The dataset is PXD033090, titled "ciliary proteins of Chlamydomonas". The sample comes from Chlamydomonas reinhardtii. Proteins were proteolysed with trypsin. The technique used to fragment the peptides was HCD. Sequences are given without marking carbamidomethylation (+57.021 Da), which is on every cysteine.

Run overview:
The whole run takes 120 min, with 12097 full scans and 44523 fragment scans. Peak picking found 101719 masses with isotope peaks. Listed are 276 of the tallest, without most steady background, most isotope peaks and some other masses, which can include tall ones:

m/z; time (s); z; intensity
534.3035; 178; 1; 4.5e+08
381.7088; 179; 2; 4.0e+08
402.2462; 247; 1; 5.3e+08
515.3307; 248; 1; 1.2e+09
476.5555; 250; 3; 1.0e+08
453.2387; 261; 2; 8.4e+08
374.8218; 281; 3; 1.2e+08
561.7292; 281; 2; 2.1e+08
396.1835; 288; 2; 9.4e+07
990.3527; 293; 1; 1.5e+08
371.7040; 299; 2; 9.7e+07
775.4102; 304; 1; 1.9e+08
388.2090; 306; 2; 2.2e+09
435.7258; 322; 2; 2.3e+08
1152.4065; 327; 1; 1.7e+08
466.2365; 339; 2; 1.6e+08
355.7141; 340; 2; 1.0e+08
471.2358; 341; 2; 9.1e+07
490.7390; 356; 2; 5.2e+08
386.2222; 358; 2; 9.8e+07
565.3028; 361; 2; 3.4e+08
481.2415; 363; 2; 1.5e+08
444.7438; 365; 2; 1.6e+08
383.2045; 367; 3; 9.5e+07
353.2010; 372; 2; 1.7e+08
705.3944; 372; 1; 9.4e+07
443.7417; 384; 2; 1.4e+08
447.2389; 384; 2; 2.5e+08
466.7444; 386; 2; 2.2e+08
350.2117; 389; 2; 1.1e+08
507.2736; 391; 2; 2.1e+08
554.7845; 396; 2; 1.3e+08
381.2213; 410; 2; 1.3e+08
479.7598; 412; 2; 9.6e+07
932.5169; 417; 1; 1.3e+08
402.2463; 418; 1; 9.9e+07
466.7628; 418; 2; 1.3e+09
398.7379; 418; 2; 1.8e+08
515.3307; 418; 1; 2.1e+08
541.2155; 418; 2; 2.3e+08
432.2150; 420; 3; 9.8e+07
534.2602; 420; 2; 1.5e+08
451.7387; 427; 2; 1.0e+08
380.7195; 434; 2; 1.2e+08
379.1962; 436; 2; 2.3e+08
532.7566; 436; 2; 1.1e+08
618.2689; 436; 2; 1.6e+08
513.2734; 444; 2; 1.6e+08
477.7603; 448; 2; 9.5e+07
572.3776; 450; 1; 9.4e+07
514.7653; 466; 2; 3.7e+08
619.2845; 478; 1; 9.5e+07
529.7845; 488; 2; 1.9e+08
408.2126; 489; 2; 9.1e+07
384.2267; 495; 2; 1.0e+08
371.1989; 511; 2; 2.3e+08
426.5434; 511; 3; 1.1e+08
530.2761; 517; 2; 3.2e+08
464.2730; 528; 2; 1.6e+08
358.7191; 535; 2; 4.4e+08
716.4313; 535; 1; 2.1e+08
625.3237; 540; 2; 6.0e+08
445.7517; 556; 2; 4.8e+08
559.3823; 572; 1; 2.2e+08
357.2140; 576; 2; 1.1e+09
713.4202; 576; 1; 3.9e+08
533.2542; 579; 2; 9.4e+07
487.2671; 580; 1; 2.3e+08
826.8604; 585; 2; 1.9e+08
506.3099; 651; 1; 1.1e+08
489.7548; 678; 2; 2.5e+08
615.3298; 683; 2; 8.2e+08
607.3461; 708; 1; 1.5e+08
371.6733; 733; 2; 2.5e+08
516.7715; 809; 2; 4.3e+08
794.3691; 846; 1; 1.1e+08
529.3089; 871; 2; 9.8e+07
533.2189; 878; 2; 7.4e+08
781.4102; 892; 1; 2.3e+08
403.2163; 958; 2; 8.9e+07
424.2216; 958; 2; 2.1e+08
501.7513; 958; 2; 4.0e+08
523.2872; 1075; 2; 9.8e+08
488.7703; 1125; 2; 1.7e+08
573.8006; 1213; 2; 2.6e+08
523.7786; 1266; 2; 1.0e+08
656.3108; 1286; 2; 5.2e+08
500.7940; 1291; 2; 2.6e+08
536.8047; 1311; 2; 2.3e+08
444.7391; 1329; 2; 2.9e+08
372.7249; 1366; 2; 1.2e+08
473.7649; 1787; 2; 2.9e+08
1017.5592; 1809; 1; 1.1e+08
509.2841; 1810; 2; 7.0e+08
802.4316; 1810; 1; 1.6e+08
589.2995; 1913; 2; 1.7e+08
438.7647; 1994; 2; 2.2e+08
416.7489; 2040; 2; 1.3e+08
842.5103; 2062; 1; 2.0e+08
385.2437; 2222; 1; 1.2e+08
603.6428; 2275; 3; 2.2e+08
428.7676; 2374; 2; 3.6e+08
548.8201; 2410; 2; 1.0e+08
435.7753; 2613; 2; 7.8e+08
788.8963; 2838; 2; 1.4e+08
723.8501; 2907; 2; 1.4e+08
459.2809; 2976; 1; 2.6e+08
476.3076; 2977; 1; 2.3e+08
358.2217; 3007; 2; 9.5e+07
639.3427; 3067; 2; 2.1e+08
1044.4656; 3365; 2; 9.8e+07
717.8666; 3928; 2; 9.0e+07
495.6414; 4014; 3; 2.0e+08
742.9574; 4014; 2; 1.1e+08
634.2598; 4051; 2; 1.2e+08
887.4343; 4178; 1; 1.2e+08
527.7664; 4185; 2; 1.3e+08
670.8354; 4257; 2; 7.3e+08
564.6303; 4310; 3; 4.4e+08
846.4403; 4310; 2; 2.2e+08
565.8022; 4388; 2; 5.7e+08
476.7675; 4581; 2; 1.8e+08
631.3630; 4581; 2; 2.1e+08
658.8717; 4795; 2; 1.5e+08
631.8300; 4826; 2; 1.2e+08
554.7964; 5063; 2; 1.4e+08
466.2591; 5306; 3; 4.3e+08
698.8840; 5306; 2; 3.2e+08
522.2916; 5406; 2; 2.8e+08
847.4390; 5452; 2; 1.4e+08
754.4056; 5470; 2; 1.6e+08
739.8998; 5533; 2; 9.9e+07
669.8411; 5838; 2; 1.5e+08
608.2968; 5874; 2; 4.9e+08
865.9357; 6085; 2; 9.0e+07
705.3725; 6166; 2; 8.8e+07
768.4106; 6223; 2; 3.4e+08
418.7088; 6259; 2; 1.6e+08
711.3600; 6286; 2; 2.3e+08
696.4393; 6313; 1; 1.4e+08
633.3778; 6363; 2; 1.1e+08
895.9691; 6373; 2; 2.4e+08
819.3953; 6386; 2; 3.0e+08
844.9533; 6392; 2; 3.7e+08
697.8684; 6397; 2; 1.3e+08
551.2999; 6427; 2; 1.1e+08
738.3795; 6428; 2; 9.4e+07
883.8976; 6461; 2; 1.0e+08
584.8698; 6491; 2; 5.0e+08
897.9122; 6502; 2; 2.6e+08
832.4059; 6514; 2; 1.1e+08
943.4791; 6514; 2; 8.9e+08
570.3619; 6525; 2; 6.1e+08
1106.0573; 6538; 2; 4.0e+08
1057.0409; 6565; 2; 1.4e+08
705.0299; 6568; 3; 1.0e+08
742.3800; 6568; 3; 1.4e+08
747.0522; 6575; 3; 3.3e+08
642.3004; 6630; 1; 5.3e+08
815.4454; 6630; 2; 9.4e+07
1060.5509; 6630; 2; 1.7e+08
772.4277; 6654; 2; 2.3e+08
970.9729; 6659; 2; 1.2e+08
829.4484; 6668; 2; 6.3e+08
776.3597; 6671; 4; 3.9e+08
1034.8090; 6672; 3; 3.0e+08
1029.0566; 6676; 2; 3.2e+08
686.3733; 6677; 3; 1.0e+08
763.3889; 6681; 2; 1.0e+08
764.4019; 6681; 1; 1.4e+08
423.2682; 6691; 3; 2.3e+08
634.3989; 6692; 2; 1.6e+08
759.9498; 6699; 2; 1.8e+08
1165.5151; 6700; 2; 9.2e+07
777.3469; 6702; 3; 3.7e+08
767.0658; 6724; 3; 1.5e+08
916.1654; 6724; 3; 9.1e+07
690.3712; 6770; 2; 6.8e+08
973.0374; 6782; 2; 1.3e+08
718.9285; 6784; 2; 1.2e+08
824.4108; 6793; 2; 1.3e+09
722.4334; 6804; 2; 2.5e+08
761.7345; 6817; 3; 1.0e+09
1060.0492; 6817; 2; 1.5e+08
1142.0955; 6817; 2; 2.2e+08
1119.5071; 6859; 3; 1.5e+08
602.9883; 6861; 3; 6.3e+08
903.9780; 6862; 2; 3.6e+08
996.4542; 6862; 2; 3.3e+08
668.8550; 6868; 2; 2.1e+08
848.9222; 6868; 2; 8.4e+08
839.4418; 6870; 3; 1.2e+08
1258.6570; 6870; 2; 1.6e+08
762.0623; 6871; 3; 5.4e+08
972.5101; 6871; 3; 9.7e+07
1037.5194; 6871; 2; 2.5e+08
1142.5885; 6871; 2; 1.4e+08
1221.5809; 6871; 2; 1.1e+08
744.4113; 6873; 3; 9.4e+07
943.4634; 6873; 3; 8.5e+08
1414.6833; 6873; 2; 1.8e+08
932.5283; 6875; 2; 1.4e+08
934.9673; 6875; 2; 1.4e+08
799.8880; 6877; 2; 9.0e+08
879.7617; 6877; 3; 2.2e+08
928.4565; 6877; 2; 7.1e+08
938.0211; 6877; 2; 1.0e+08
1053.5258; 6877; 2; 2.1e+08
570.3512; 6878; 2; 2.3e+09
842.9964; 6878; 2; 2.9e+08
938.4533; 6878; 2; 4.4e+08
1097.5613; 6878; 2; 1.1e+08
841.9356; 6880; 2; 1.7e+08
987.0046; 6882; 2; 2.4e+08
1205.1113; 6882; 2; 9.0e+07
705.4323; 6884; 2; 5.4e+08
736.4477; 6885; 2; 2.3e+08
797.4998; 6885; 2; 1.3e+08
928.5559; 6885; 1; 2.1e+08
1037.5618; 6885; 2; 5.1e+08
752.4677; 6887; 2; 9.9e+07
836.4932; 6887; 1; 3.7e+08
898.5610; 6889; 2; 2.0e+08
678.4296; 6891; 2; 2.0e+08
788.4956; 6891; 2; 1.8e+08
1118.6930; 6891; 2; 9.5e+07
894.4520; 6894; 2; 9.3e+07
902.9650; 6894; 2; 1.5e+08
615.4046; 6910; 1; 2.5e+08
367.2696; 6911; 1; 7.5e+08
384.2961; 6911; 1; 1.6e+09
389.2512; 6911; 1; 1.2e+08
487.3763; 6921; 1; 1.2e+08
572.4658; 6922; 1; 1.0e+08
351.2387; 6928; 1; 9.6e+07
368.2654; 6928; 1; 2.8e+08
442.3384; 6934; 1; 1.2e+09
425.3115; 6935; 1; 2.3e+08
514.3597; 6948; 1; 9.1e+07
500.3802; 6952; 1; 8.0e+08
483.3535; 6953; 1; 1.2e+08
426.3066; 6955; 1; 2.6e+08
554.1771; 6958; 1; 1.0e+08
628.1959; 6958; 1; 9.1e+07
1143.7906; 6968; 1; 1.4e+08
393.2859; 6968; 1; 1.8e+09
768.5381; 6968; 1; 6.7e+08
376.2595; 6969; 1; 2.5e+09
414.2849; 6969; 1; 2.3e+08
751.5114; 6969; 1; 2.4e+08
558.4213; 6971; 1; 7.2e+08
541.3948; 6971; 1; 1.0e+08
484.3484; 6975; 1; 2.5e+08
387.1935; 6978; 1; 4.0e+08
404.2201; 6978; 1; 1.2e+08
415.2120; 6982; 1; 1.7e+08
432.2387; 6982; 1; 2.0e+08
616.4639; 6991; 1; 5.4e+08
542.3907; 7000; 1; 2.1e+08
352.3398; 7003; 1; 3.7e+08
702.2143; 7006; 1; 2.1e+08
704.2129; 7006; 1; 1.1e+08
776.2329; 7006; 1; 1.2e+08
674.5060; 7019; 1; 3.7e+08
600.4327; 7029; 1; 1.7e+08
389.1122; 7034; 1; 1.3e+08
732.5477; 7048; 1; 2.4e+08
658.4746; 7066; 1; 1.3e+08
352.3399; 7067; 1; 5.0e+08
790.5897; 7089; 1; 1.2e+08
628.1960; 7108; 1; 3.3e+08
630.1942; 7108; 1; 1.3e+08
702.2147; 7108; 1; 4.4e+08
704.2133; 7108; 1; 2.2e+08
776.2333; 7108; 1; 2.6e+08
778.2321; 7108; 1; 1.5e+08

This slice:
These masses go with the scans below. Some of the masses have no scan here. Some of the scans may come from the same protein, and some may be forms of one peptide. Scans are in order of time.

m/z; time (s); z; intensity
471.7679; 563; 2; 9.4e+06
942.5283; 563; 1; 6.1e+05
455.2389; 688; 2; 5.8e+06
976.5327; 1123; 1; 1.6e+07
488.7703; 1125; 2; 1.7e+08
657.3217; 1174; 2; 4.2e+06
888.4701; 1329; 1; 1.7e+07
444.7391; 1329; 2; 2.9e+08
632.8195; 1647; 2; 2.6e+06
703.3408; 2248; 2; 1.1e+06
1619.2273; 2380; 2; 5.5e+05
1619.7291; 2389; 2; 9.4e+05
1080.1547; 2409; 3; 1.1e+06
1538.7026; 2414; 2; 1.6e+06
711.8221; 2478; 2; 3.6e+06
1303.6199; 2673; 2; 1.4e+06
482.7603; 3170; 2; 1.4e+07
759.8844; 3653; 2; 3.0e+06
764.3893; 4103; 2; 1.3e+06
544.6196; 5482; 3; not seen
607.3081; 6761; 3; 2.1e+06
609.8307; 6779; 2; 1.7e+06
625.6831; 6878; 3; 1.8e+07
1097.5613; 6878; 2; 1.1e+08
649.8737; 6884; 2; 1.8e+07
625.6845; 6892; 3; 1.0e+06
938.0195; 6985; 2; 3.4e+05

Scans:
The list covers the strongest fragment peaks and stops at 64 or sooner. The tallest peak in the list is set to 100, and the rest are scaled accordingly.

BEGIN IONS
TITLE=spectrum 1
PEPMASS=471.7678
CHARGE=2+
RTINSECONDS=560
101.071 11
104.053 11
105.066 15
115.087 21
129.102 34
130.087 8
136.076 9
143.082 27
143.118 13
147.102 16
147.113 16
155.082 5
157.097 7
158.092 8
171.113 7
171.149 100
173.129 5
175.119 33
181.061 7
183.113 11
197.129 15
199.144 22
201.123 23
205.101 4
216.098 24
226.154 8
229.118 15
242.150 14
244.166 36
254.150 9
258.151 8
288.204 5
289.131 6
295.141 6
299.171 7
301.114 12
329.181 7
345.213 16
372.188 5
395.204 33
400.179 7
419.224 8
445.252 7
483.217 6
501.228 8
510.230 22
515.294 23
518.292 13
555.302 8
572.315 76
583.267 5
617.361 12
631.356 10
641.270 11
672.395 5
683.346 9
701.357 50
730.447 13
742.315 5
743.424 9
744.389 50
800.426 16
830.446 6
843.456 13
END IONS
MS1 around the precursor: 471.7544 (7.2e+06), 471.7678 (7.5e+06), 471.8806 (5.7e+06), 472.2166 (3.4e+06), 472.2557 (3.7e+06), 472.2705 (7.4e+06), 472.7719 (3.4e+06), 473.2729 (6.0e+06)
Putative peptide: VVGDQVTPK (very strong)
Source protein: Uncharacterized protein (CHLRE_09g392867v5, A0A2K3DCH9)
Peak identities: y1 (147.113) | y2 (244.166) | y3 (345.213) | y7 (744.389) | y8 (843.456) | b2 (199.144) | y1-H2O (129.102) | y1-NH3 (130.087) | y2-H2O (226.154) | a2 (171.149) | int(GDQ) (301.114) | int(QVT) (329.181) | int(VGDQ) (400.179) | imm(Q) (101.071)

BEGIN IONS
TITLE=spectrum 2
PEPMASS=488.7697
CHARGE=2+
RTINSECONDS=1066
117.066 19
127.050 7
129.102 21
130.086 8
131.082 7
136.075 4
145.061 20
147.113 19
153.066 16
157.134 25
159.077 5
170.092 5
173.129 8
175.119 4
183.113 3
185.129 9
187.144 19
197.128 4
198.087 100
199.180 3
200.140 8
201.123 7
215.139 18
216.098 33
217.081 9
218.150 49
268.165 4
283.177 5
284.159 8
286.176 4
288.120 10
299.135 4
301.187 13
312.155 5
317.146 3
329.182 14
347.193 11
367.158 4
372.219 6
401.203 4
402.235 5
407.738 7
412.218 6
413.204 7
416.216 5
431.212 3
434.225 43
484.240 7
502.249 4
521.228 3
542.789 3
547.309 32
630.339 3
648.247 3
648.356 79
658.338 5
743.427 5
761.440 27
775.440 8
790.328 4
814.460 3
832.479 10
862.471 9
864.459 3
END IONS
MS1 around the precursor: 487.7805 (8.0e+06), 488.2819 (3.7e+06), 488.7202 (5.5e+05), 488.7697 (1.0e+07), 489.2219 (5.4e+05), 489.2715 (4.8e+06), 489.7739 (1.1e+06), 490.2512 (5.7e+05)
Putative peptide: GSALTISEAK (very strong)
Source protein: Uncharacterized protein (CHLRE_09g392867v5, A0A2K3DCH9)
Peak identities: y1 (147.113) | y2 (218.150) | y3 (347.193) | y4 (434.225) | y5 (547.309) | y6 (648.356) | y7 (761.440) | y8 (832.479) | b2 (145.061) | b3 (216.098) | b4 (329.182) | b7 (630.339) | y1-H2O (129.102) | y1-NH3 (130.086) | y2-H2O (200.140) | y2-NH3 (201.123) | y4-H2O (416.216) | y7-H2O (743.427) | y7-H2O++ (372.219) | y8-H2O (814.460) | y8-H2O++ (407.738) | b2-H2O (127.050) | b3-H2O (198.087) | b5-H2O (412.218) | a2 (117.066) | a4 (301.187) | int(SA-CO) (131.082) | int(AL-CO) (157.134) | int(SA) (159.077) | int(AL) (185.129) | int(LT-CO) (187.144) | int(LT-H2O) (197.128) | int(LT) (215.139) | int(SE) (217.081) | int(ALT-H2O) (268.165) | int(ALT) (286.176) | int(SEA) (288.120) | int(ISEA) (401.203) | int(TISE) (431.212)

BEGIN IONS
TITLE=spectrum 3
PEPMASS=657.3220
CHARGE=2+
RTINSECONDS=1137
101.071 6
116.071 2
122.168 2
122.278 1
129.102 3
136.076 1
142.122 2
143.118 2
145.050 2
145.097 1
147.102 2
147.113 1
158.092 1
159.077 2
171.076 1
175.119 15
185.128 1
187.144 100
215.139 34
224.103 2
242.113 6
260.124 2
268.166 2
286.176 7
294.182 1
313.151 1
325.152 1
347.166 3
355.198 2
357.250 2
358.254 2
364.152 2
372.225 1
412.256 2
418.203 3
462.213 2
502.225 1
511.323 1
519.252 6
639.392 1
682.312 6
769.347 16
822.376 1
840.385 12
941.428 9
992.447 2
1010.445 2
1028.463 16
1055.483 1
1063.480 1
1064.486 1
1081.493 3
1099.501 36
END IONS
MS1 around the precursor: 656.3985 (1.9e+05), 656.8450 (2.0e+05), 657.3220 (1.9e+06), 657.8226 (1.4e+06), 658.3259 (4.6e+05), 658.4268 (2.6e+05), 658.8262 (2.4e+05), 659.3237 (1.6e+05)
Putative peptide: TIASTASYTAGDR (very strong)
Source protein: Uncharacterized protein (CHLRE_09g392867v5, A0A2K3DCH9)
Peak identities: y1 (175.119) | y3 (347.166) | y4 (418.203) | y5 (519.252) | y6 (682.312) | y7 (769.347) | y8 (840.385) | y9 (941.428) | y10 (1028.463) | y11 (1099.501) | b2 (215.139) | b3 (286.176) | y1-NH3 (158.092) | y5-NH3 (502.225) | y8-H2O (822.376) | y9-H2O++ (462.213) | y10-H2O (1010.445) | y11-H2O (1081.493) | b3-H2O (268.166) | b4-H2O (355.198) | a2 (187.144) | int(AS) (159.077) | int(IA) (185.128) | int(AST-H2O) (242.113) | int(AST) (260.124) | imm(Y) (136.076)

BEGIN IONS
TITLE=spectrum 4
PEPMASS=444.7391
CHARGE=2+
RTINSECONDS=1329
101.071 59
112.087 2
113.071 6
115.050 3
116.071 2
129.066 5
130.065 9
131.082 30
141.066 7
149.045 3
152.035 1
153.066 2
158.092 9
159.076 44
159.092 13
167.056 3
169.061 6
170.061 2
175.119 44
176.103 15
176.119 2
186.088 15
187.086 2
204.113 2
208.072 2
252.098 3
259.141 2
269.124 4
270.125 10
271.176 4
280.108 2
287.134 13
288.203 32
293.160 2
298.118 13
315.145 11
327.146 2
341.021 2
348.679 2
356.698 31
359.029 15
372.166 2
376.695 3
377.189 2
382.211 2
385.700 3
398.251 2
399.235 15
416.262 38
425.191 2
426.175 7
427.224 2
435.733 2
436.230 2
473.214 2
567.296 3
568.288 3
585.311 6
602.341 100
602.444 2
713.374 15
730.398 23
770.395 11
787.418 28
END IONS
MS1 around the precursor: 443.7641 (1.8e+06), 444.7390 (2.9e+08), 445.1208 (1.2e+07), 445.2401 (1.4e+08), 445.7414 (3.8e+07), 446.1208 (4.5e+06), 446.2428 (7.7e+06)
Putative peptide: TGQWQLR (very strong)
Source protein: Uncharacterized protein (CHLRE_09g392867v5, A0A2K3DCH9)
Peak identities: y1 (175.119) | y2 (288.203) | y3 (416.262) | y4 (602.341) | y5 (730.398) | y6 (787.418) | b2 (159.076) | b3 (287.134) | b4 (473.214) | y1-NH3 (158.092) | y2-NH3 (271.176) | y3-H2O (398.251) | y3-NH3 (399.235) | y4-NH3 (585.311) | y4-NH3++ (293.160) | y5-NH3 (713.374) | y6-NH3 (770.395) | y6-NH3++ (385.700) | b2-H2O (141.066) | b3-H2O (269.124) | a2 (131.082) | a3 (259.141) | parent-H2O++ (435.733) | int(GQ) (186.088) | int(QW) (315.145) | int(GQW) (372.166) | imm(Q) (101.071) | imm(R-NH3) (112.087) | imm(W) (159.092)

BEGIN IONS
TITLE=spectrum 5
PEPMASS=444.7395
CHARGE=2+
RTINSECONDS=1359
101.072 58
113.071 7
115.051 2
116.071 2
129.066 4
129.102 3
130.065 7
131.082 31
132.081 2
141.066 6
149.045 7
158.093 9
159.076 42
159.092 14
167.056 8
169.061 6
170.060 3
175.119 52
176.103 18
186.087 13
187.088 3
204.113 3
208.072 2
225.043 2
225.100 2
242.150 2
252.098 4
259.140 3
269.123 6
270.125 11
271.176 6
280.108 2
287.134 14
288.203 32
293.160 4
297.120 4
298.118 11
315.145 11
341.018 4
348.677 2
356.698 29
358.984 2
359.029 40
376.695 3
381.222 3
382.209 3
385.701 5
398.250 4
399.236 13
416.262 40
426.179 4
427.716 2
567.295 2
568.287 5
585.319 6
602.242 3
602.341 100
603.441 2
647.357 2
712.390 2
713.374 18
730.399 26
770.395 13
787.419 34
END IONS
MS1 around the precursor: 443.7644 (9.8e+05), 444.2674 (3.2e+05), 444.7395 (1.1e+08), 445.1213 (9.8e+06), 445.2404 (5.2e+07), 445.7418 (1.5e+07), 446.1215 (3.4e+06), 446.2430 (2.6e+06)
Same precursor as scan 4. Shared peaks include scan 4's b2, b3, y1, y2, y3, y4, y5 and y6.
Putative peptide: TGQWQLR (very strong)
Source protein: Uncharacterized protein (CHLRE_09g392867v5, A0A2K3DCH9)
Peak identities: y1 (175.119) | y2 (288.203) | y3 (416.262) | y4 (602.341) | y5 (730.399) | y6 (787.419) | b2 (159.076) | b3 (287.134) | y1-NH3 (158.093) | y2-NH3 (271.176) | y3-H2O (398.250) | y3-NH3 (399.236) | y4-NH3 (585.319) | y4-NH3++ (293.160) | y5-NH3 (713.374) | y6-NH3 (770.395) | y6-NH3++ (385.701) | b2-H2O (141.066) | b3-H2O (269.123) | a2 (131.082) | a3 (259.140) | int(GQ) (186.087) | int(QL) (242.150) | int(QW) (315.145) | imm(Q) (101.072) | imm(W) (159.092) | int(GQ) M+1 (187.088)

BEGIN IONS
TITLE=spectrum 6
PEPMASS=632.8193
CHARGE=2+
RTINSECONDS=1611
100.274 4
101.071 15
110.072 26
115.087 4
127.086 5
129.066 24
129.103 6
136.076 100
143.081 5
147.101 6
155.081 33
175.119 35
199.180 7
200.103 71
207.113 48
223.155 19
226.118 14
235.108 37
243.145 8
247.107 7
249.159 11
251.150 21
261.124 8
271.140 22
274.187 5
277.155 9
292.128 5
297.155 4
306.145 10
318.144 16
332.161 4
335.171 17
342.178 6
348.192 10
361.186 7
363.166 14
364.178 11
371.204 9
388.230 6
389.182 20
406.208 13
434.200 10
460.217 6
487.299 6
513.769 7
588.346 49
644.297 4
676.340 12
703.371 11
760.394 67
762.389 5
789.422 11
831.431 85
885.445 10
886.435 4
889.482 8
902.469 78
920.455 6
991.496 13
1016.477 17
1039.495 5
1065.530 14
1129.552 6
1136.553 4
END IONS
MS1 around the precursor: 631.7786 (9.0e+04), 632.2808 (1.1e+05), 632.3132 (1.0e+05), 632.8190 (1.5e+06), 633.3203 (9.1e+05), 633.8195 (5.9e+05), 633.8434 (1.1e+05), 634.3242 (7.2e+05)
Putative peptide: GAAYAAGDTVNVR (very strong)
Source protein: Uncharacterized protein (CHLRE_09g392867v5, A0A2K3DCH9)
Peak identities: y1 (175.119) | y2 (274.187) | y3 (388.230) | y4 (487.299) | y5 (588.346) | y6 (703.371) | y7 (760.394) | y8 (831.431) | y9 (902.469) | y10 (1065.530) | b2 (129.066) | b3 (200.103) | b4 (363.166) | b5 (434.200) | y3-NH3 (371.204) | y9-NH3 (885.445) | a2 (101.071) | a4 (335.171) | a5 (406.208) | int(AA-CO) (115.087) | int(AA) (143.081) | int(AY-CO) (207.113) | int(AY) (235.108) | int(AAY) (306.145) | imm(Y) (136.076)

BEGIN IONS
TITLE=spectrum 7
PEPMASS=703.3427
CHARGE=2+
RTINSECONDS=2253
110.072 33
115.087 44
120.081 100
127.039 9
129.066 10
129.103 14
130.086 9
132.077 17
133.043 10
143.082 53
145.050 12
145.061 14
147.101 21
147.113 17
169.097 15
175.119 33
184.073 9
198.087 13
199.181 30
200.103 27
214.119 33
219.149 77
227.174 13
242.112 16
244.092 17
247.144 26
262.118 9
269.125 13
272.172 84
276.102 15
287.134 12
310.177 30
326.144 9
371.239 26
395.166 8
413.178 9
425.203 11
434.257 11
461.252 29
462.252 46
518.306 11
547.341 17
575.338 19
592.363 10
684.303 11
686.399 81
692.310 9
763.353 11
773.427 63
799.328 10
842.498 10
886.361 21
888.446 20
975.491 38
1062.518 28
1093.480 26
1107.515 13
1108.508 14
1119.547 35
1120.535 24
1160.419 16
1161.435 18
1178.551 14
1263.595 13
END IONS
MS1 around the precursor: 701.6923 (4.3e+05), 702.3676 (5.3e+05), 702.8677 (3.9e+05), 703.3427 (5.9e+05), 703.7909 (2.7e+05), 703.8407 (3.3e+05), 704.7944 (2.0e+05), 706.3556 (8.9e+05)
Putative peptide: AAGSGSSDSPAFVPR (very strong)
Source protein: Uncharacterized protein (CHLRE_09g392867v5, A0A2K3DCH9)
Peak identities: y1 (175.119) | y2 (272.172) | y3 (371.239) | y4 (518.306) | y6 (686.399) | y7 (773.427) | y8 (888.446) | y9 (975.491) | y10 (1062.518) | y11 (1119.547) | y13 (1263.595) | b2 (143.082) | b3 (200.103) | b4 (287.134) | b4-H2O (269.125) | b5-H2O (326.144) | b6-H2O (413.178) | b10-H2O (799.328) | a2 (115.087) | int(AG) (129.066) | int(GS) (145.061) | int(PA) (169.097) | int(FV-CO) (219.149) | int(FV) (247.144) | imm(F) (120.081)

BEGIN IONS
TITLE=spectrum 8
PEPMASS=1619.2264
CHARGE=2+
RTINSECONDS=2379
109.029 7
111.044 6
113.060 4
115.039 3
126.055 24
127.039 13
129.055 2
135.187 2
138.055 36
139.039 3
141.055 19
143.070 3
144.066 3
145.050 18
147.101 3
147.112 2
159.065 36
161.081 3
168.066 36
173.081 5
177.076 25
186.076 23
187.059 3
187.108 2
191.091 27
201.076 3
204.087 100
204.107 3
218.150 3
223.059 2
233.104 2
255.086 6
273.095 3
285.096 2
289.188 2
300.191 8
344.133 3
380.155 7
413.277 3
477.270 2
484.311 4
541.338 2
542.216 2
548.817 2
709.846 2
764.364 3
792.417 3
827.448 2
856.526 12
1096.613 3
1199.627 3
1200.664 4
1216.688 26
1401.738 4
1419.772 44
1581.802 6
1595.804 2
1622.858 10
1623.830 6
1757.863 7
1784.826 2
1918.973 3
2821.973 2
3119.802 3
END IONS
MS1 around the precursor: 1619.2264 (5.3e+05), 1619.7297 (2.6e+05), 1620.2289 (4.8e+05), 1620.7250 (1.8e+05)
Putative peptide: SVIIAAANSTAAK plus an N-glycan near 2020 Da; its composition is open, taking the precursor as the M+1 isotope peak (strong)
Source protein: Uncharacterized protein (CHLRE_09g392867v5, A0A2K3DCH9)
Peak identities: y1 (147.112) | y2 (218.150) | y3 (289.188) | y5 (477.270) | b2 (187.108) | b3 (300.191) | b4 (413.277) | b5 (484.311) | b9 (827.448) | HexNAc fragment (138.055) | HexNAc fragment (144.066) | HexNAc-2H2O (168.066) | HexNAc-H2O (186.076) | HexNAc (204.087) | Y0 (1216.688) | Y1 (1419.772) | Y2 (1622.858)

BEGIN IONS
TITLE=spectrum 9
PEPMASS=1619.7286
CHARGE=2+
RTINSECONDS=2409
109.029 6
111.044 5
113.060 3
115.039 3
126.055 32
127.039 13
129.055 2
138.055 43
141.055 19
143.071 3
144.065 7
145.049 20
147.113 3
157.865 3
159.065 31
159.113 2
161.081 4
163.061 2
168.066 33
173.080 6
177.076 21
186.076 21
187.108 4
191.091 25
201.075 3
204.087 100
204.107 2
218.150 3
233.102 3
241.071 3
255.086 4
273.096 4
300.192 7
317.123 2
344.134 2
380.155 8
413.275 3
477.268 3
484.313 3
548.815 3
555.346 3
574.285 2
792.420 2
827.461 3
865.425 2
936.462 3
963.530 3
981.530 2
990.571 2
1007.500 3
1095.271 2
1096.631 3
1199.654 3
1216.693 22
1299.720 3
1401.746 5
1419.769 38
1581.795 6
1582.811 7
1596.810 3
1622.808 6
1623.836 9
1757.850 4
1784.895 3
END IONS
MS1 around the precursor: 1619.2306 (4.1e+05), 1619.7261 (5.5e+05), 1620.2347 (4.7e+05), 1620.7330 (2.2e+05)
Putative peptide: SVIIAAANSTAAK, glycosylated (about 2020 Da of glycan, composition uncertain), taking the precursor as the M+2 isotope peak (strong)
Source protein: Uncharacterized protein (CHLRE_09g392867v5, A0A2K3DCH9)
Peak identities: y1 (147.113) | y2 (218.150) | y5 (477.268) | b2 (187.108) | b3 (300.192) | b4 (413.275) | b5 (484.313) | b6 (555.346) | b9 (827.461) | y6-NH3 (574.285) | b11-H2O (981.530) | a2 (159.113) | HexNAc fragment (138.055) | HexNAc fragment (144.065) | HexNAc-2H2O (168.066) | HexNAc-H2O (186.076) | HexNAc (204.087) | Y0 (1216.693) | Y1 (1419.769) | Y3 (1784.895)

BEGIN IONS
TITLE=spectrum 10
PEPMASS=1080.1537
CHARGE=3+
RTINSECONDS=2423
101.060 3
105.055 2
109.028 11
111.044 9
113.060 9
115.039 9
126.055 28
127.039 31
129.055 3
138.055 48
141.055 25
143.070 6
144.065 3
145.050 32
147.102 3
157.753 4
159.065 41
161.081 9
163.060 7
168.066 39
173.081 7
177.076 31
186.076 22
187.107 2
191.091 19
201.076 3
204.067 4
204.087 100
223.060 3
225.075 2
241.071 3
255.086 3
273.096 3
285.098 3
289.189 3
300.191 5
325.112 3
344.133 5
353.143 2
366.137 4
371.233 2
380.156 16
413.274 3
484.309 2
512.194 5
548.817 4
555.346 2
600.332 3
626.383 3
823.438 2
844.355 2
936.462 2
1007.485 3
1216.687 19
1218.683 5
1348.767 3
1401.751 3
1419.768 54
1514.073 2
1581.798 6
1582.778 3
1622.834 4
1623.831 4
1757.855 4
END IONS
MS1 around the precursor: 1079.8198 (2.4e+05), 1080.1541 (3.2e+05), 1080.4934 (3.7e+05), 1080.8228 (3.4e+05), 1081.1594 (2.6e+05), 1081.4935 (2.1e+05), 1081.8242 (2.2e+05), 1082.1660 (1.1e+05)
Putative peptide: SVIIAAANSTAAK plus an N-glycan near 2020 Da; its composition is open, taking the precursor as the M+2 isotope peak (strong)
Source protein: Uncharacterized protein (CHLRE_09g392867v5, A0A2K3DCH9)
Peak identities: y3 (289.189) | b2 (187.107) | b3 (300.191) | b4 (413.274) | b5 (484.309) | b6 (555.346) | b7 (626.383) | HexNAc fragment (138.055) | HexNAc fragment (144.065) | HexNAc-2H2O (168.066) | HexNAc-H2O (186.076) | HexNAc (204.087) | HexHexNAc (366.137) | HexHexNAcFuc (512.194) | Y0 (1216.687) | Y1 (1419.768) | Y2 (1622.834) | Y2 M+1 (1623.831)

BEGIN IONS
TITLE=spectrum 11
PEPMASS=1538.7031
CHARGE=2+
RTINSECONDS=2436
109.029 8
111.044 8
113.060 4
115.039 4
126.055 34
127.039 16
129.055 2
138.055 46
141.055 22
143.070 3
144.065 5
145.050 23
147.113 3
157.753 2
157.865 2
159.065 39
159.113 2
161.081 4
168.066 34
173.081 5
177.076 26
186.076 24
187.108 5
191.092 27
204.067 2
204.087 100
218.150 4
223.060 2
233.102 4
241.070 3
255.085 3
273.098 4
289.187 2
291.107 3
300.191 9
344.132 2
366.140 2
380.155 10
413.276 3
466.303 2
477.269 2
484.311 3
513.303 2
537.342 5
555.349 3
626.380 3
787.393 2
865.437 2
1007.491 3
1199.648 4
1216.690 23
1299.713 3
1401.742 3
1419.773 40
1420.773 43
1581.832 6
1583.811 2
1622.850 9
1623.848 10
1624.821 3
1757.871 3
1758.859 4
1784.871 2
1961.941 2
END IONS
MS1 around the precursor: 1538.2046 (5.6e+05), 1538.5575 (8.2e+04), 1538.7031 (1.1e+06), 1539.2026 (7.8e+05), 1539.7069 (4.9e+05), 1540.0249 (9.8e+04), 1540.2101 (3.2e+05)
Putative peptide: SVIIAAANSTAAK with an N-glycan of about 1858 Da, composition not settled, taking the precursor as the M+2 isotope peak (strong)
Source protein: Uncharacterized protein (CHLRE_09g392867v5, A0A2K3DCH9)
Peak identities: y1 (147.113) | y2 (218.150) | y3 (289.187) | y5 (477.269) | b2 (187.108) | b3 (300.191) | b4 (413.276) | b5 (484.311) | b6 (555.349) | b7 (626.380) | y9-NH3 (787.393) | b5-H2O (466.303) | b6-H2O (537.342) | a2 (159.113) | HexNAc fragment (138.055) | HexNAc fragment (144.065) | HexNAc-2H2O (168.066) | HexNAc-H2O (186.076) | HexNAc (204.087) | HexHexNAc (366.140) | Y0 (1216.690) | Y1 (1419.773) | Y2 (1622.850) | Y1 M+1 (1420.773) | Y2 M+1 (1623.848)

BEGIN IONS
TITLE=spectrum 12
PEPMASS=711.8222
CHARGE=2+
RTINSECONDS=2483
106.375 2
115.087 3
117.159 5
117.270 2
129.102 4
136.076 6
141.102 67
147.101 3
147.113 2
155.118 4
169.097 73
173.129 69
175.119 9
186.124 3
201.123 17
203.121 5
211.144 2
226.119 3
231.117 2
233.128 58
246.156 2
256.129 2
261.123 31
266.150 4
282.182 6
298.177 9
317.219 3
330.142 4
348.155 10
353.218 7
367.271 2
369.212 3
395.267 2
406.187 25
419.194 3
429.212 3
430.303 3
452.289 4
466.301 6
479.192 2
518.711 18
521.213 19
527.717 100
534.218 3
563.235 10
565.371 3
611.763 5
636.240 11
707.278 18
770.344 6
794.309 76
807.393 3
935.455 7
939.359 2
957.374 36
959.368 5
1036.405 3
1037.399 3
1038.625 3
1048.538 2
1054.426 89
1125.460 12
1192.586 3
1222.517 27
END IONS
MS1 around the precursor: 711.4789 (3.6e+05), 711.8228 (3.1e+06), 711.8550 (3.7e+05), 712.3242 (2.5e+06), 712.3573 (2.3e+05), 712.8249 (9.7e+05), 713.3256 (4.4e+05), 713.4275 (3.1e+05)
Putative peptide: SIPAPYSADDCAR (very strong)
Source protein: Uncharacterized protein (CHLRE_09g392867v5, A0A2K3DCH9)
Peak identities: y1 (175.119) | y2 (246.156) | y3 (406.187) | y4 (521.213) | y5 (636.240) | y6 (707.278) | y7 (794.309) | y8 (957.374) | y8++ (479.192) | y9 (1054.426) | y9++ (527.717) | y10 (1125.460) | y10++ (563.235) | y11 (1222.517) | y11++ (611.763) | b2 (201.123) | b3 (298.177) | b4 (369.212) | y8-H2O (939.359) | y9-NH3 (1037.399) | y9-H2O++ (518.711) | a2 (173.129) | int(PA-CO) (141.102) | int(PA) (169.097) | int(IP) (211.144) | int(PY-CO) (233.128) | int(PY) (261.123) | int(PAP) (266.150) | int(IPA) (282.182) | int(PYS-H2O) (330.142) | int(PYS) (348.155) | int(APYS) (419.194) | int(PAPY) (429.212) | int(PYSAD) (534.218) | imm(Y) (136.076)

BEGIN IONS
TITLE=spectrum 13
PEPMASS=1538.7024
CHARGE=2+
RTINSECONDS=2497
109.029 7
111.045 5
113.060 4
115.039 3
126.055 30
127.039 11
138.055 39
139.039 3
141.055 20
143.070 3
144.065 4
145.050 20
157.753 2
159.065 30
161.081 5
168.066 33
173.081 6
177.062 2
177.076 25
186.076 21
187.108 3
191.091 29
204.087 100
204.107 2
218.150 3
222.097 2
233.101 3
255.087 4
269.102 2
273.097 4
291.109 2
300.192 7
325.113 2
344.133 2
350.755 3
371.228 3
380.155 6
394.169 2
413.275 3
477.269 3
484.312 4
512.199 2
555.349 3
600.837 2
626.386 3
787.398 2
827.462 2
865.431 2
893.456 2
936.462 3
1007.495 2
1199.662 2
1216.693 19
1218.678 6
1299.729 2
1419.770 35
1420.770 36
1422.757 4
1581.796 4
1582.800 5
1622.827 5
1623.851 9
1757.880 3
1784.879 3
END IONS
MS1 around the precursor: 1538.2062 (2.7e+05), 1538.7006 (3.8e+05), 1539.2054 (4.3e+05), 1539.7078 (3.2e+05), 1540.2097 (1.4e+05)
Putative peptide: SVIIAAANSTAAK with an N-glycan of about 1858 Da, composition not settled, taking the precursor as the M+2 isotope peak (strong)
Source protein: Uncharacterized protein (CHLRE_09g392867v5, A0A2K3DCH9)
Peak identities: y2 (218.150) | y5 (477.269) | b2 (187.108) | b3 (300.192) | b4 (413.275) | b5 (484.312) | b6 (555.349) | b7 (626.386) | b9 (827.462) | y9-NH3 (787.398) | HexNAc fragment (138.055) | HexNAc fragment (144.065) | HexNAc-2H2O (168.066) | HexNAc-H2O (186.076) | HexNAc (204.087) | HexHexNAcFuc (512.199) | Y0 (1216.693) | Y1 (1419.770) | Y1 M+1 (1420.770)

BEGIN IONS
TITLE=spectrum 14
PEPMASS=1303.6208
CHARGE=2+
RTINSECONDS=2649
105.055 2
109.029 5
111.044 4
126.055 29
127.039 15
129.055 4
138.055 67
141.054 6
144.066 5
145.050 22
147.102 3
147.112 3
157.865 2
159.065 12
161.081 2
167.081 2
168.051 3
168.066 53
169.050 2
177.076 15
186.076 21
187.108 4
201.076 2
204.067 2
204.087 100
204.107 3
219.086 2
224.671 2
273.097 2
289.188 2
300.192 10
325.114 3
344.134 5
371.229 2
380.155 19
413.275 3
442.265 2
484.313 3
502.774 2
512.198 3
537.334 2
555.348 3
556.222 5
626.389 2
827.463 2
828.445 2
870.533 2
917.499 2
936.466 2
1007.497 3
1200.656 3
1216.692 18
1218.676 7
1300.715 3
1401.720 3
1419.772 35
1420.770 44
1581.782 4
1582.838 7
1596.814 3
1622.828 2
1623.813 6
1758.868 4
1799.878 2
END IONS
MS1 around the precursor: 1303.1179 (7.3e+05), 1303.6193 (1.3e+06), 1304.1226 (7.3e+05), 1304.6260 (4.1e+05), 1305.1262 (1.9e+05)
Putative peptide: SVIIAAANSTAAK plus an N-glycan near 1388 Da; its composition is open, taking the precursor as the M+2 isotope peak (strong)
Source protein: Uncharacterized protein (CHLRE_09g392867v5, A0A2K3DCH9)
Peak identities: y1 (147.112) | y3 (289.188) | y10 (917.499) | b2 (187.108) | b3 (300.192) | b4 (413.275) | b5 (484.313) | b6 (555.348) | b7 (626.389) | b9 (827.463) | b6-H2O (537.334) | HexNAc fragment (138.055) | HexNAc fragment (144.066) | HexNAc-2H2O (168.066) | HexNAc-H2O (186.076) | HexNAc (204.087) | HexHexNAcFuc (512.198) | Y0 (1216.692) | Y1 (1419.772) | Y2 (1622.828) | Y1 M+1 (1420.770)

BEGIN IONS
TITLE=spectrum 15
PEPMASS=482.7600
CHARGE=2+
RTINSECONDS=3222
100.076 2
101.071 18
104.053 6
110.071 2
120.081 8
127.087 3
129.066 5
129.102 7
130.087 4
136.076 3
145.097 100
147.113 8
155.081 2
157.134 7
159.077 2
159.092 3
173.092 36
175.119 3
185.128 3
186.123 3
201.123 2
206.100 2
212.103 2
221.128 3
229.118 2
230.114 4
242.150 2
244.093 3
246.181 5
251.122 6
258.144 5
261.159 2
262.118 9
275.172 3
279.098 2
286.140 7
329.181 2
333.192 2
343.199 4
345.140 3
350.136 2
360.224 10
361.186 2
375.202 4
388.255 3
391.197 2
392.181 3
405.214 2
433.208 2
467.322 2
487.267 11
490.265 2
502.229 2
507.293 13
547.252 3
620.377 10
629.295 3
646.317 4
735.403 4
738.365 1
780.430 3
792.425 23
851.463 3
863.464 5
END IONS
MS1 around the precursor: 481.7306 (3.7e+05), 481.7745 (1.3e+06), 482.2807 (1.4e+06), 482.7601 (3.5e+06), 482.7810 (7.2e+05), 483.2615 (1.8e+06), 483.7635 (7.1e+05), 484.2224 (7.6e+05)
Putative peptide: TAGDIFNVK (very strong)
Source protein: Uncharacterized protein (CHLRE_09g392867v5, A0A2K3DCH9)
Peak identities: y1 (147.113) | y2 (246.181) | y3 (360.224) | y4 (507.293) | y5 (620.377) | y6 (735.403) | y7 (792.425) | y8 (863.464) | b2 (173.092) | b3 (230.114) | b4 (345.140) | y1-H2O (129.102) | y1-NH3 (130.087) | y3-NH3 (343.199) | y4-NH3 (490.265) | b2-H2O (155.081) | b3-H2O (212.103) | a2 (145.097) | int(AG-CO) (101.071) | int(AG) (129.066) | int(DI-CO) (201.123) | int(DI) (229.118) | int(AGD) (244.093) | int(IF) (261.159) | int(FN) (262.118) | int(GDI) (286.140) | int(FNV) (361.186) | int(IFN) (375.202) | int(GDIF) (433.208) | imm(F) (120.081)

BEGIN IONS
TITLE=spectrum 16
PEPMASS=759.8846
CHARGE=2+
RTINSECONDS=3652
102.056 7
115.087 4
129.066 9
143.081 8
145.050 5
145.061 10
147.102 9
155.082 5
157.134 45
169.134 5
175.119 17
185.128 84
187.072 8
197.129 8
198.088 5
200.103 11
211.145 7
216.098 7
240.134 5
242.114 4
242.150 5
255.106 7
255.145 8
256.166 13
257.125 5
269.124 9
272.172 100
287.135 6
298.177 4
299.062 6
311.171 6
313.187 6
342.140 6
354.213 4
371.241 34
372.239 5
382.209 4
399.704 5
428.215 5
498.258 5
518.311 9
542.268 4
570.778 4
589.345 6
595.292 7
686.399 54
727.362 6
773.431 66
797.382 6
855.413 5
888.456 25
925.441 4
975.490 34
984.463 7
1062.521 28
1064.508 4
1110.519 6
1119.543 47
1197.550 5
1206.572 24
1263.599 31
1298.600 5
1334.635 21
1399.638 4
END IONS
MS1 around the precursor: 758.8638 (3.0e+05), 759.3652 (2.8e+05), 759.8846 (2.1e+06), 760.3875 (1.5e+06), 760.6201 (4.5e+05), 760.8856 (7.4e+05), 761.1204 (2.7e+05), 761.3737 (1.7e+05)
Compared with scan 7, the neutral mass is about 113.08 Da heavier. Shared peaks include that scan's y4, y6, y7, y8, y9, y10, y11 and y13. Moved by the same mass: scan 7's b2 to 256.166 (b3 here), b3 to 313.187 (b4 here).
Putative peptide: LAAGSGSSDSPAFVPR (very strong)
Source protein: Uncharacterized protein (CHLRE_09g392867v5, A0A2K3DCH9)
Peak identities: y1 (175.119) | y2 (272.172) | y3 (371.241) | y4 (518.311) | y5 (589.345) | y6 (686.399) | y7 (773.431) | y8 (888.456) | y9 (975.490) | y10 (1062.521) | y11 (1119.543) | y12 (1206.572) | y13 (1263.599) | y14 (1334.635) | b2 (185.128) | b3 (256.166) | b4 (313.187) | y2-NH3 (255.145) | y3-NH3 (354.213) | b5-H2O (382.209) | a2 (157.134) | int(AA-CO) (115.087) | int(AG) (129.066) | int(AA) (143.081) | int(GS) (145.061) | int(VP-CO) (169.134) | int(VP) (197.129) | int(AGS-H2O) (198.088) | int(AAG) (200.103) | int(AGS) (216.098) | int(AAGS) (287.135)

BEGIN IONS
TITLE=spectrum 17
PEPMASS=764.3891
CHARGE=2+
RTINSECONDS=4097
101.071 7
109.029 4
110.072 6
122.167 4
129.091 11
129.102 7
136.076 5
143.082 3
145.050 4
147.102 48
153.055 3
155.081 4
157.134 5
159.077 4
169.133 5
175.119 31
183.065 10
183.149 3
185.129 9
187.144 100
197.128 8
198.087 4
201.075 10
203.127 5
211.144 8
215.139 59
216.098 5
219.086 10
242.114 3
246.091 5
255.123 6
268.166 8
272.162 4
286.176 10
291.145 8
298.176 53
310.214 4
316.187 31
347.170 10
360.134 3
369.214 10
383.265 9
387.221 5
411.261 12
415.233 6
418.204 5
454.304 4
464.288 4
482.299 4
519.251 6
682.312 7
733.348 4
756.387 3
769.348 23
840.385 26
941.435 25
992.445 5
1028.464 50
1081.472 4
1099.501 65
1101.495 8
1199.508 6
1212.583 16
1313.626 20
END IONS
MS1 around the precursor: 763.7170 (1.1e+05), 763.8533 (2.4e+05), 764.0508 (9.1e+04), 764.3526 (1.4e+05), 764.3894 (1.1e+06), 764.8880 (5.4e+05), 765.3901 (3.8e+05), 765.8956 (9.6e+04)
Against scan 3, this peptide measures about 214.13 Da heavier. Shared peaks include scan 3's y4, y5, y6, y7, y8, y9, y10 and y11.
Putative peptide: TLTIASTASYTAGDR (very strong)
Source protein: Uncharacterized protein (CHLRE_09g392867v5, A0A2K3DCH9)
Peak identities: y1 (175.119) | y3 (347.170) | y4 (418.204) | y5 (519.251) | y6 (682.312) | y7 (769.348) | y8 (840.385) | y9 (941.435) | y10 (1028.464) | y11 (1099.501) | y12 (1212.583) | y13 (1313.626) | b2 (215.139) | b3 (316.187) | b2-H2O (197.128) | b3-H2O (298.176) | b4-H2O (411.261) | b5-H2O (482.299) | a2 (187.144) | int(IA-CO) (157.134) | int(AS) (159.077) | int(IA) (185.129) | int(TIA-H2O) (268.166) | int(IAS) (272.162) | int(TIA) (286.176) | imm(Y) (136.076)

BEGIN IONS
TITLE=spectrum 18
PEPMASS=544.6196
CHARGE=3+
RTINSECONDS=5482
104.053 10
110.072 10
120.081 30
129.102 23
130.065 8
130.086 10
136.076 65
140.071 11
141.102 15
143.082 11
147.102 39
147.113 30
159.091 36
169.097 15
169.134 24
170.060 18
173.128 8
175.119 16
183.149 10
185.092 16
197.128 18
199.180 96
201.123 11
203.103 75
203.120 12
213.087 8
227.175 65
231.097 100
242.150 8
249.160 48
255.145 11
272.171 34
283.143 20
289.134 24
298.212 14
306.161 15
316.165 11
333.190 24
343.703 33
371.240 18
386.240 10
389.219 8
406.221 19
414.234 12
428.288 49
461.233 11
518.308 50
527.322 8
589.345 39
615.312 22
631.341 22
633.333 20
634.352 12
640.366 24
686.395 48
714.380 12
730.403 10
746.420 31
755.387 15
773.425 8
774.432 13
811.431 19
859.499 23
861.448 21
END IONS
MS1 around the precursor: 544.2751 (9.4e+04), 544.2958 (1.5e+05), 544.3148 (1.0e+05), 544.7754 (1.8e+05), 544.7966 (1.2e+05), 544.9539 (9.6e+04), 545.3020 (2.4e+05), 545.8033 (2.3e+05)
Against scan 16, the neutral mass is about 113.08 Da heavier. Shared peaks include that scan's y1, y2, y3, y4, y5, y6 and y7. Moved by the same mass: scan 16's b2 to 298.212 (b3 here).
Putative peptide: LLAAGSGSSDSPAFVPR (very strong)
Source protein: Uncharacterized protein (CHLRE_09g392867v5, A0A2K3DCH9)
Peak identities: y1 (175.119) | y2 (272.171) | y3 (371.240) | y4 (518.308) | y5 (589.345) | y6 (686.395) | y6++ (343.703) | y7 (773.425) | b2 (227.175) | b3 (298.212) | y2-NH3 (255.145) | a2 (199.180) | int(PAF) (316.165) | imm(F) (120.081)

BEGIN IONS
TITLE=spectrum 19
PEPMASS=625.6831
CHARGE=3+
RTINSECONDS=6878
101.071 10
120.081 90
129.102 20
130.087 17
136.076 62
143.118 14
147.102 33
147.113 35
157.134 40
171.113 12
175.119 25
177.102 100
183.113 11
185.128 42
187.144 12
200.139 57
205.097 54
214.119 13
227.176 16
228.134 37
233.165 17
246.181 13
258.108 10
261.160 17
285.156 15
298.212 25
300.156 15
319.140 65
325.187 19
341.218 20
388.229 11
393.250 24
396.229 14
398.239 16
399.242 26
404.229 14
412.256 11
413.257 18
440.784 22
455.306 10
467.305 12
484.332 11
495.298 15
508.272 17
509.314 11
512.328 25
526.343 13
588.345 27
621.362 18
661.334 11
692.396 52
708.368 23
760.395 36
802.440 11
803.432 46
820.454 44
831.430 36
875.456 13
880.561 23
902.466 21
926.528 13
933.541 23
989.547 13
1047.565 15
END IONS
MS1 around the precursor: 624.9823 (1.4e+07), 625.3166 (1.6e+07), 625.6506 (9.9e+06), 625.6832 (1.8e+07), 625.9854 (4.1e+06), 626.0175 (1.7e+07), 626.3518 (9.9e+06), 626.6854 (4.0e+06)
Relative to scan 6, this peptide measures about 610.40 Da heavier. Shared peaks include that scan's y1, y3, y5, y7, y8 and y9.
Putative peptide: ALLVTLGAAYAAGDTVNVR (strong)
Source protein: Uncharacterized protein (CHLRE_09g392867v5, A0A2K3DCH9)
Peak identities: y1 (175.119) | y3 (388.229) | y5 (588.345) | y7 (760.395) | y8 (831.430) | y9 (902.466) | b2 (185.128) | b3 (298.212) | a2 (157.134) | imm(Y) (136.076)

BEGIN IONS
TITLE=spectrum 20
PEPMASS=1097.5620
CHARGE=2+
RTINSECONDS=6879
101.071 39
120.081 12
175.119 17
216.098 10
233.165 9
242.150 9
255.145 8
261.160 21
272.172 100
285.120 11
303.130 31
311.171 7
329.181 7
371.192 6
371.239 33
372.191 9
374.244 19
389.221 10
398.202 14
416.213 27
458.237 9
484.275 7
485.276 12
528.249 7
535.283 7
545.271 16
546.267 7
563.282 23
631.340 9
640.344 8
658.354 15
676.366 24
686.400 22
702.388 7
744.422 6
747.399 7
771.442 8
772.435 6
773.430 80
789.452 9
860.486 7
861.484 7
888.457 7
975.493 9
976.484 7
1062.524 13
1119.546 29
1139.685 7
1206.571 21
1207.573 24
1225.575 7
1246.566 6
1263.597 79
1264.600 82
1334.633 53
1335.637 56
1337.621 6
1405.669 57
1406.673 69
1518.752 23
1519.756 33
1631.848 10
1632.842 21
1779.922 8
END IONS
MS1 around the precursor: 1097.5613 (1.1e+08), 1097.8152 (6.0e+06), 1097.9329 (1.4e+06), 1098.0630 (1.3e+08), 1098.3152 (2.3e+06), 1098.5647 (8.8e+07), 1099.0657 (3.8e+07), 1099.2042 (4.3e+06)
Compared with scan 18, the neutral mass is about 562.27 Da heavier. The peaks in common include that scan's y1, y2, y3, y6 and y7. Moved by the same mass: scan 18's b2 to 789.452 (b7 here), b3 to 860.486 (b8 here).
Putative peptide: SSQLFLLAAGSGSSDSPAFVPR (very strong)
Source protein: Uncharacterized protein (CHLRE_09g392867v5, A0A2K3DCH9)
Peak identities: y1 (175.119) | y2 (272.172) | y3 (371.239) | y6 (686.400) | y7 (773.430) | y8 (888.457) | y9 (975.493) | y10 (1062.524) | y11 (1119.546) | y12 (1206.571) | y13 (1263.597) | y14 (1334.633) | y15 (1405.669) | y16 (1518.752) | y17 (1631.848) | b3 (303.130) | b4 (416.213) | b5 (563.282) | b6 (676.366) | b7 (789.452) | b8 (860.486) | y2-NH3 (255.145) | y13-NH3 (1246.566) | b3-H2O (285.120) | b4-H2O (398.202) | b5-H2O (545.271) | b6-H2O (658.354) | b7-H2O (771.442) | a5 (535.283) | int(SQ) (216.098) | int(LF-CO) (233.165) | int(QL) (242.150) | int(LF) (261.160) | int(SQL-H2O) (311.171) | int(SQL) (329.181) | int(LFL) (374.244) | int(QLF) (389.221) | imm(Q) (101.071) | imm(F) (120.081) | y12 M+1 (1207.573) | y13 M+1 (1264.600) | y14 M+1 (1335.637) | y15 M+1 (1406.673) | y16 M+1 (1519.756)

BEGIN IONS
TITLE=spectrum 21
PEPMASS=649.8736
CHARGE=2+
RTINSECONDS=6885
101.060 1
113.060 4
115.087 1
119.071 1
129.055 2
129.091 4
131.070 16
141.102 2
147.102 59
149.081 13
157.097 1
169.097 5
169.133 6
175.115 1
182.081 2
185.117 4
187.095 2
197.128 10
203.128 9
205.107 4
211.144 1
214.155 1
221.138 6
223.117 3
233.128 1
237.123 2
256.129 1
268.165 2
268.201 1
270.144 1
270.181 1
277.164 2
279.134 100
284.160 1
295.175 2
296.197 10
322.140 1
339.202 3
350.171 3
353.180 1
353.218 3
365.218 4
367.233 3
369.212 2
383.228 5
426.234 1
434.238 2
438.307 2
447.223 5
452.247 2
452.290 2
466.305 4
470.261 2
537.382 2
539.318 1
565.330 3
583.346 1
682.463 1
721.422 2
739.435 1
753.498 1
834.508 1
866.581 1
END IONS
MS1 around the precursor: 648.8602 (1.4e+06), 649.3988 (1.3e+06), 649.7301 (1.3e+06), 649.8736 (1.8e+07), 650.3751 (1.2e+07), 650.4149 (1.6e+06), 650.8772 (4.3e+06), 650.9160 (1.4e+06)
Putative peptide: VGLPVVSSIPAPY (very strong)
Source protein: Uncharacterized protein (CHLRE_09g392867v5, A0A2K3DCH9)
Peak identities: y1 (182.081) | y2 (279.134) | y3 (350.171) | y4 (447.223) | b2 (157.097) | b3 (270.181) | b4 (367.233) | b5 (466.305) | b8 (739.435) | b8-H2O (721.422) | b9-H2O (834.508) | a5 (438.307) | int(GLP) (268.165) | int(PVV) (296.197) | int(SIPA) (369.212) | int(PVVS) (383.228) | int(PVVSS) (470.261) | int(PVVSSI) (583.346)

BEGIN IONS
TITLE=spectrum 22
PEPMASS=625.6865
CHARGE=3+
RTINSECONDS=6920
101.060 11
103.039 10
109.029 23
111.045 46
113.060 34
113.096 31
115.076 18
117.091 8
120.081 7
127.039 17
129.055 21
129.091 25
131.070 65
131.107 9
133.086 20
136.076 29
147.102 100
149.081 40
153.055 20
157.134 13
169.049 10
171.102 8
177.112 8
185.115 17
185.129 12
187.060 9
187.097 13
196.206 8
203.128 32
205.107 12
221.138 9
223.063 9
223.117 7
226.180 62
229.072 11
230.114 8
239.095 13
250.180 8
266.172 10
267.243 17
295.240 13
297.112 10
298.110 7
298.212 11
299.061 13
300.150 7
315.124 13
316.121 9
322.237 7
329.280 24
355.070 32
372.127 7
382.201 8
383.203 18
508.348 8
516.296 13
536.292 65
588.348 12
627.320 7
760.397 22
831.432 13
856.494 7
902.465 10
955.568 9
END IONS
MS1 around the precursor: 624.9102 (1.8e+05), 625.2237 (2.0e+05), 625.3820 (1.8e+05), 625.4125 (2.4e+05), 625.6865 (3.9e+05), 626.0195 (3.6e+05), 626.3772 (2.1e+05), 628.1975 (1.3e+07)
The same precursor as scan 19. Shared peaks include that scan's b2, b3, y5, y7, y8 and y9.
Putative peptide: ALLVTLGAAYAAGDTVNVR (strong)
Source protein: Uncharacterized protein (CHLRE_09g392867v5, A0A2K3DCH9)
Peak identities: y5 (588.348) | y7 (760.397) | y8 (831.432) | y9 (902.465) | b2 (185.129) | b3 (298.212) | b10-H2O (955.568) | a2 (157.134) | imm(Y) (136.076)

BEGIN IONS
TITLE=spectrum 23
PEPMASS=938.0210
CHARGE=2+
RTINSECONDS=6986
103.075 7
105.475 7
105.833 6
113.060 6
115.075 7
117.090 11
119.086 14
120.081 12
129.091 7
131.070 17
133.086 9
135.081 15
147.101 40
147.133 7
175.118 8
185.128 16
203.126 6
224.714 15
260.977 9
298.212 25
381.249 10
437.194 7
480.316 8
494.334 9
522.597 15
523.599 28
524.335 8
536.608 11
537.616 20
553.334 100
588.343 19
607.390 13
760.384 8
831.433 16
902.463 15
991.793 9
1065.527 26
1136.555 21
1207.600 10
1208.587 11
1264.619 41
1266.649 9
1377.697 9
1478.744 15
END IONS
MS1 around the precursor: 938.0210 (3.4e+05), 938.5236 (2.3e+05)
Same neutral mass as scan 19, in a different charge state, but 2 min later. Recurring here: that scan's b2, b3, y1, y5, y7, y8 and y9.
Putative peptide: ALLVTLGAAYAAGDTVNVR (very strong)
Source protein: Uncharacterized protein (CHLRE_09g392867v5, A0A2K3DCH9)
Peak identities: y1 (175.118) | y5 (588.343) | y7 (760.384) | y8 (831.433) | y9 (902.463) | y10 (1065.527) | y11 (1136.555) | y12 (1207.600) | y13 (1264.619) | y14 (1377.697) | y15 (1478.744) | b2 (185.128) | b3 (298.212) | b5-H2O (480.316)

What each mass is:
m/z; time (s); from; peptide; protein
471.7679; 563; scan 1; VVGDQVTPK; Uncharacterized protein (A0A2K3DCH9)
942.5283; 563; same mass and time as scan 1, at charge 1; VVGDQVTPK; Uncharacterized protein (A0A2K3DCH9)
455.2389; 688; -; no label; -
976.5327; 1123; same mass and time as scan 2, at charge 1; GSALTISEAK; Uncharacterized protein (A0A2K3DCH9)
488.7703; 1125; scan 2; GSALTISEAK; Uncharacterized protein (A0A2K3DCH9)
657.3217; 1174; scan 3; TIASTASYTAGDR; Uncharacterized protein (A0A2K3DCH9)
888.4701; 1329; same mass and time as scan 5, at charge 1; TGQWQLR; Uncharacterized protein (A0A2K3DCH9)
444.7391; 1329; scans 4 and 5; TGQWQLR; Uncharacterized protein (A0A2K3DCH9)
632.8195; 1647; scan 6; GAAYAAGDTVNVR; Uncharacterized protein (A0A2K3DCH9)
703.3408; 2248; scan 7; AAGSGSSDSPAFVPR; Uncharacterized protein (A0A2K3DCH9)
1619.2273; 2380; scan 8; SVIIAAANSTAAK plus an N-glycan near 2020 Da; its composition is open, taking the precursor as the M+1 isotope peak; Uncharacterized protein (A0A2K3DCH9)
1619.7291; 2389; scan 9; SVIIAAANSTAAK plus an N-glycan near 2020 Da; its composition is open, taking the precursor as the M+2 isotope peak; Uncharacterized protein (A0A2K3DCH9)
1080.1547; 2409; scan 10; SVIIAAANSTAAK with an N-glycan of about 2020 Da, composition not settled, taking the precursor as the M+2 isotope peak; Uncharacterized protein (A0A2K3DCH9)
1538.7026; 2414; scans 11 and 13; SVIIAAANSTAAK plus an N-glycan near 1858 Da; its composition is open, taking the precursor as the M+2 isotope peak; Uncharacterized protein (A0A2K3DCH9)
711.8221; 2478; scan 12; SIPAPYSADDCAR; Uncharacterized protein (A0A2K3DCH9)
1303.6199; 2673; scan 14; SVIIAAANSTAAK plus an N-glycan near 1388 Da; its composition is open, taking the precursor as the M+2 isotope peak; Uncharacterized protein (A0A2K3DCH9)
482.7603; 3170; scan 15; TAGDIFNVK; Uncharacterized protein (A0A2K3DCH9)
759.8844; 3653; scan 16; LAAGSGSSDSPAFVPR; Uncharacterized protein (A0A2K3DCH9)
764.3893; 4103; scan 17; TLTIASTASYTAGDR; Uncharacterized protein (A0A2K3DCH9)
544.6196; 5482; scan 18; LLAAGSGSSDSPAFVPR; Uncharacterized protein (A0A2K3DCH9)
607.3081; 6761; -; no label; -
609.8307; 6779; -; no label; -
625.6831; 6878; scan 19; ALLVTLGAAYAAGDTVNVR; Uncharacterized protein (A0A2K3DCH9)
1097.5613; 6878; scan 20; SSQLFLLAAGSGSSDSPAFVPR; Uncharacterized protein (A0A2K3DCH9)
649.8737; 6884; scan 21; VGLPVVSSIPAPY; Uncharacterized protein (A0A2K3DCH9)
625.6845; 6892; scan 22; ALLVTLGAAYAAGDTVNVR; Uncharacterized protein (A0A2K3DCH9)
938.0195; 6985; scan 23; ALLVTLGAAYAAGDTVNVR; Uncharacterized protein (A0A2K3DCH9)

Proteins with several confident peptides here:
- Scans 1, 2, 3, 4, 5, 6, 7, 8, 9, 10, 11, 12, 13, 14, 15, 16, 17, 18, 19, 20, 21, 22 and 23: 15 peptides of Uncharacterized protein (CHLRE_09g392867v5, A0A2K3DCH9). These scans cover residues 267-275, 312-344, 357-382, 476-484, 573-587 and 696-727 of its 4389 residues.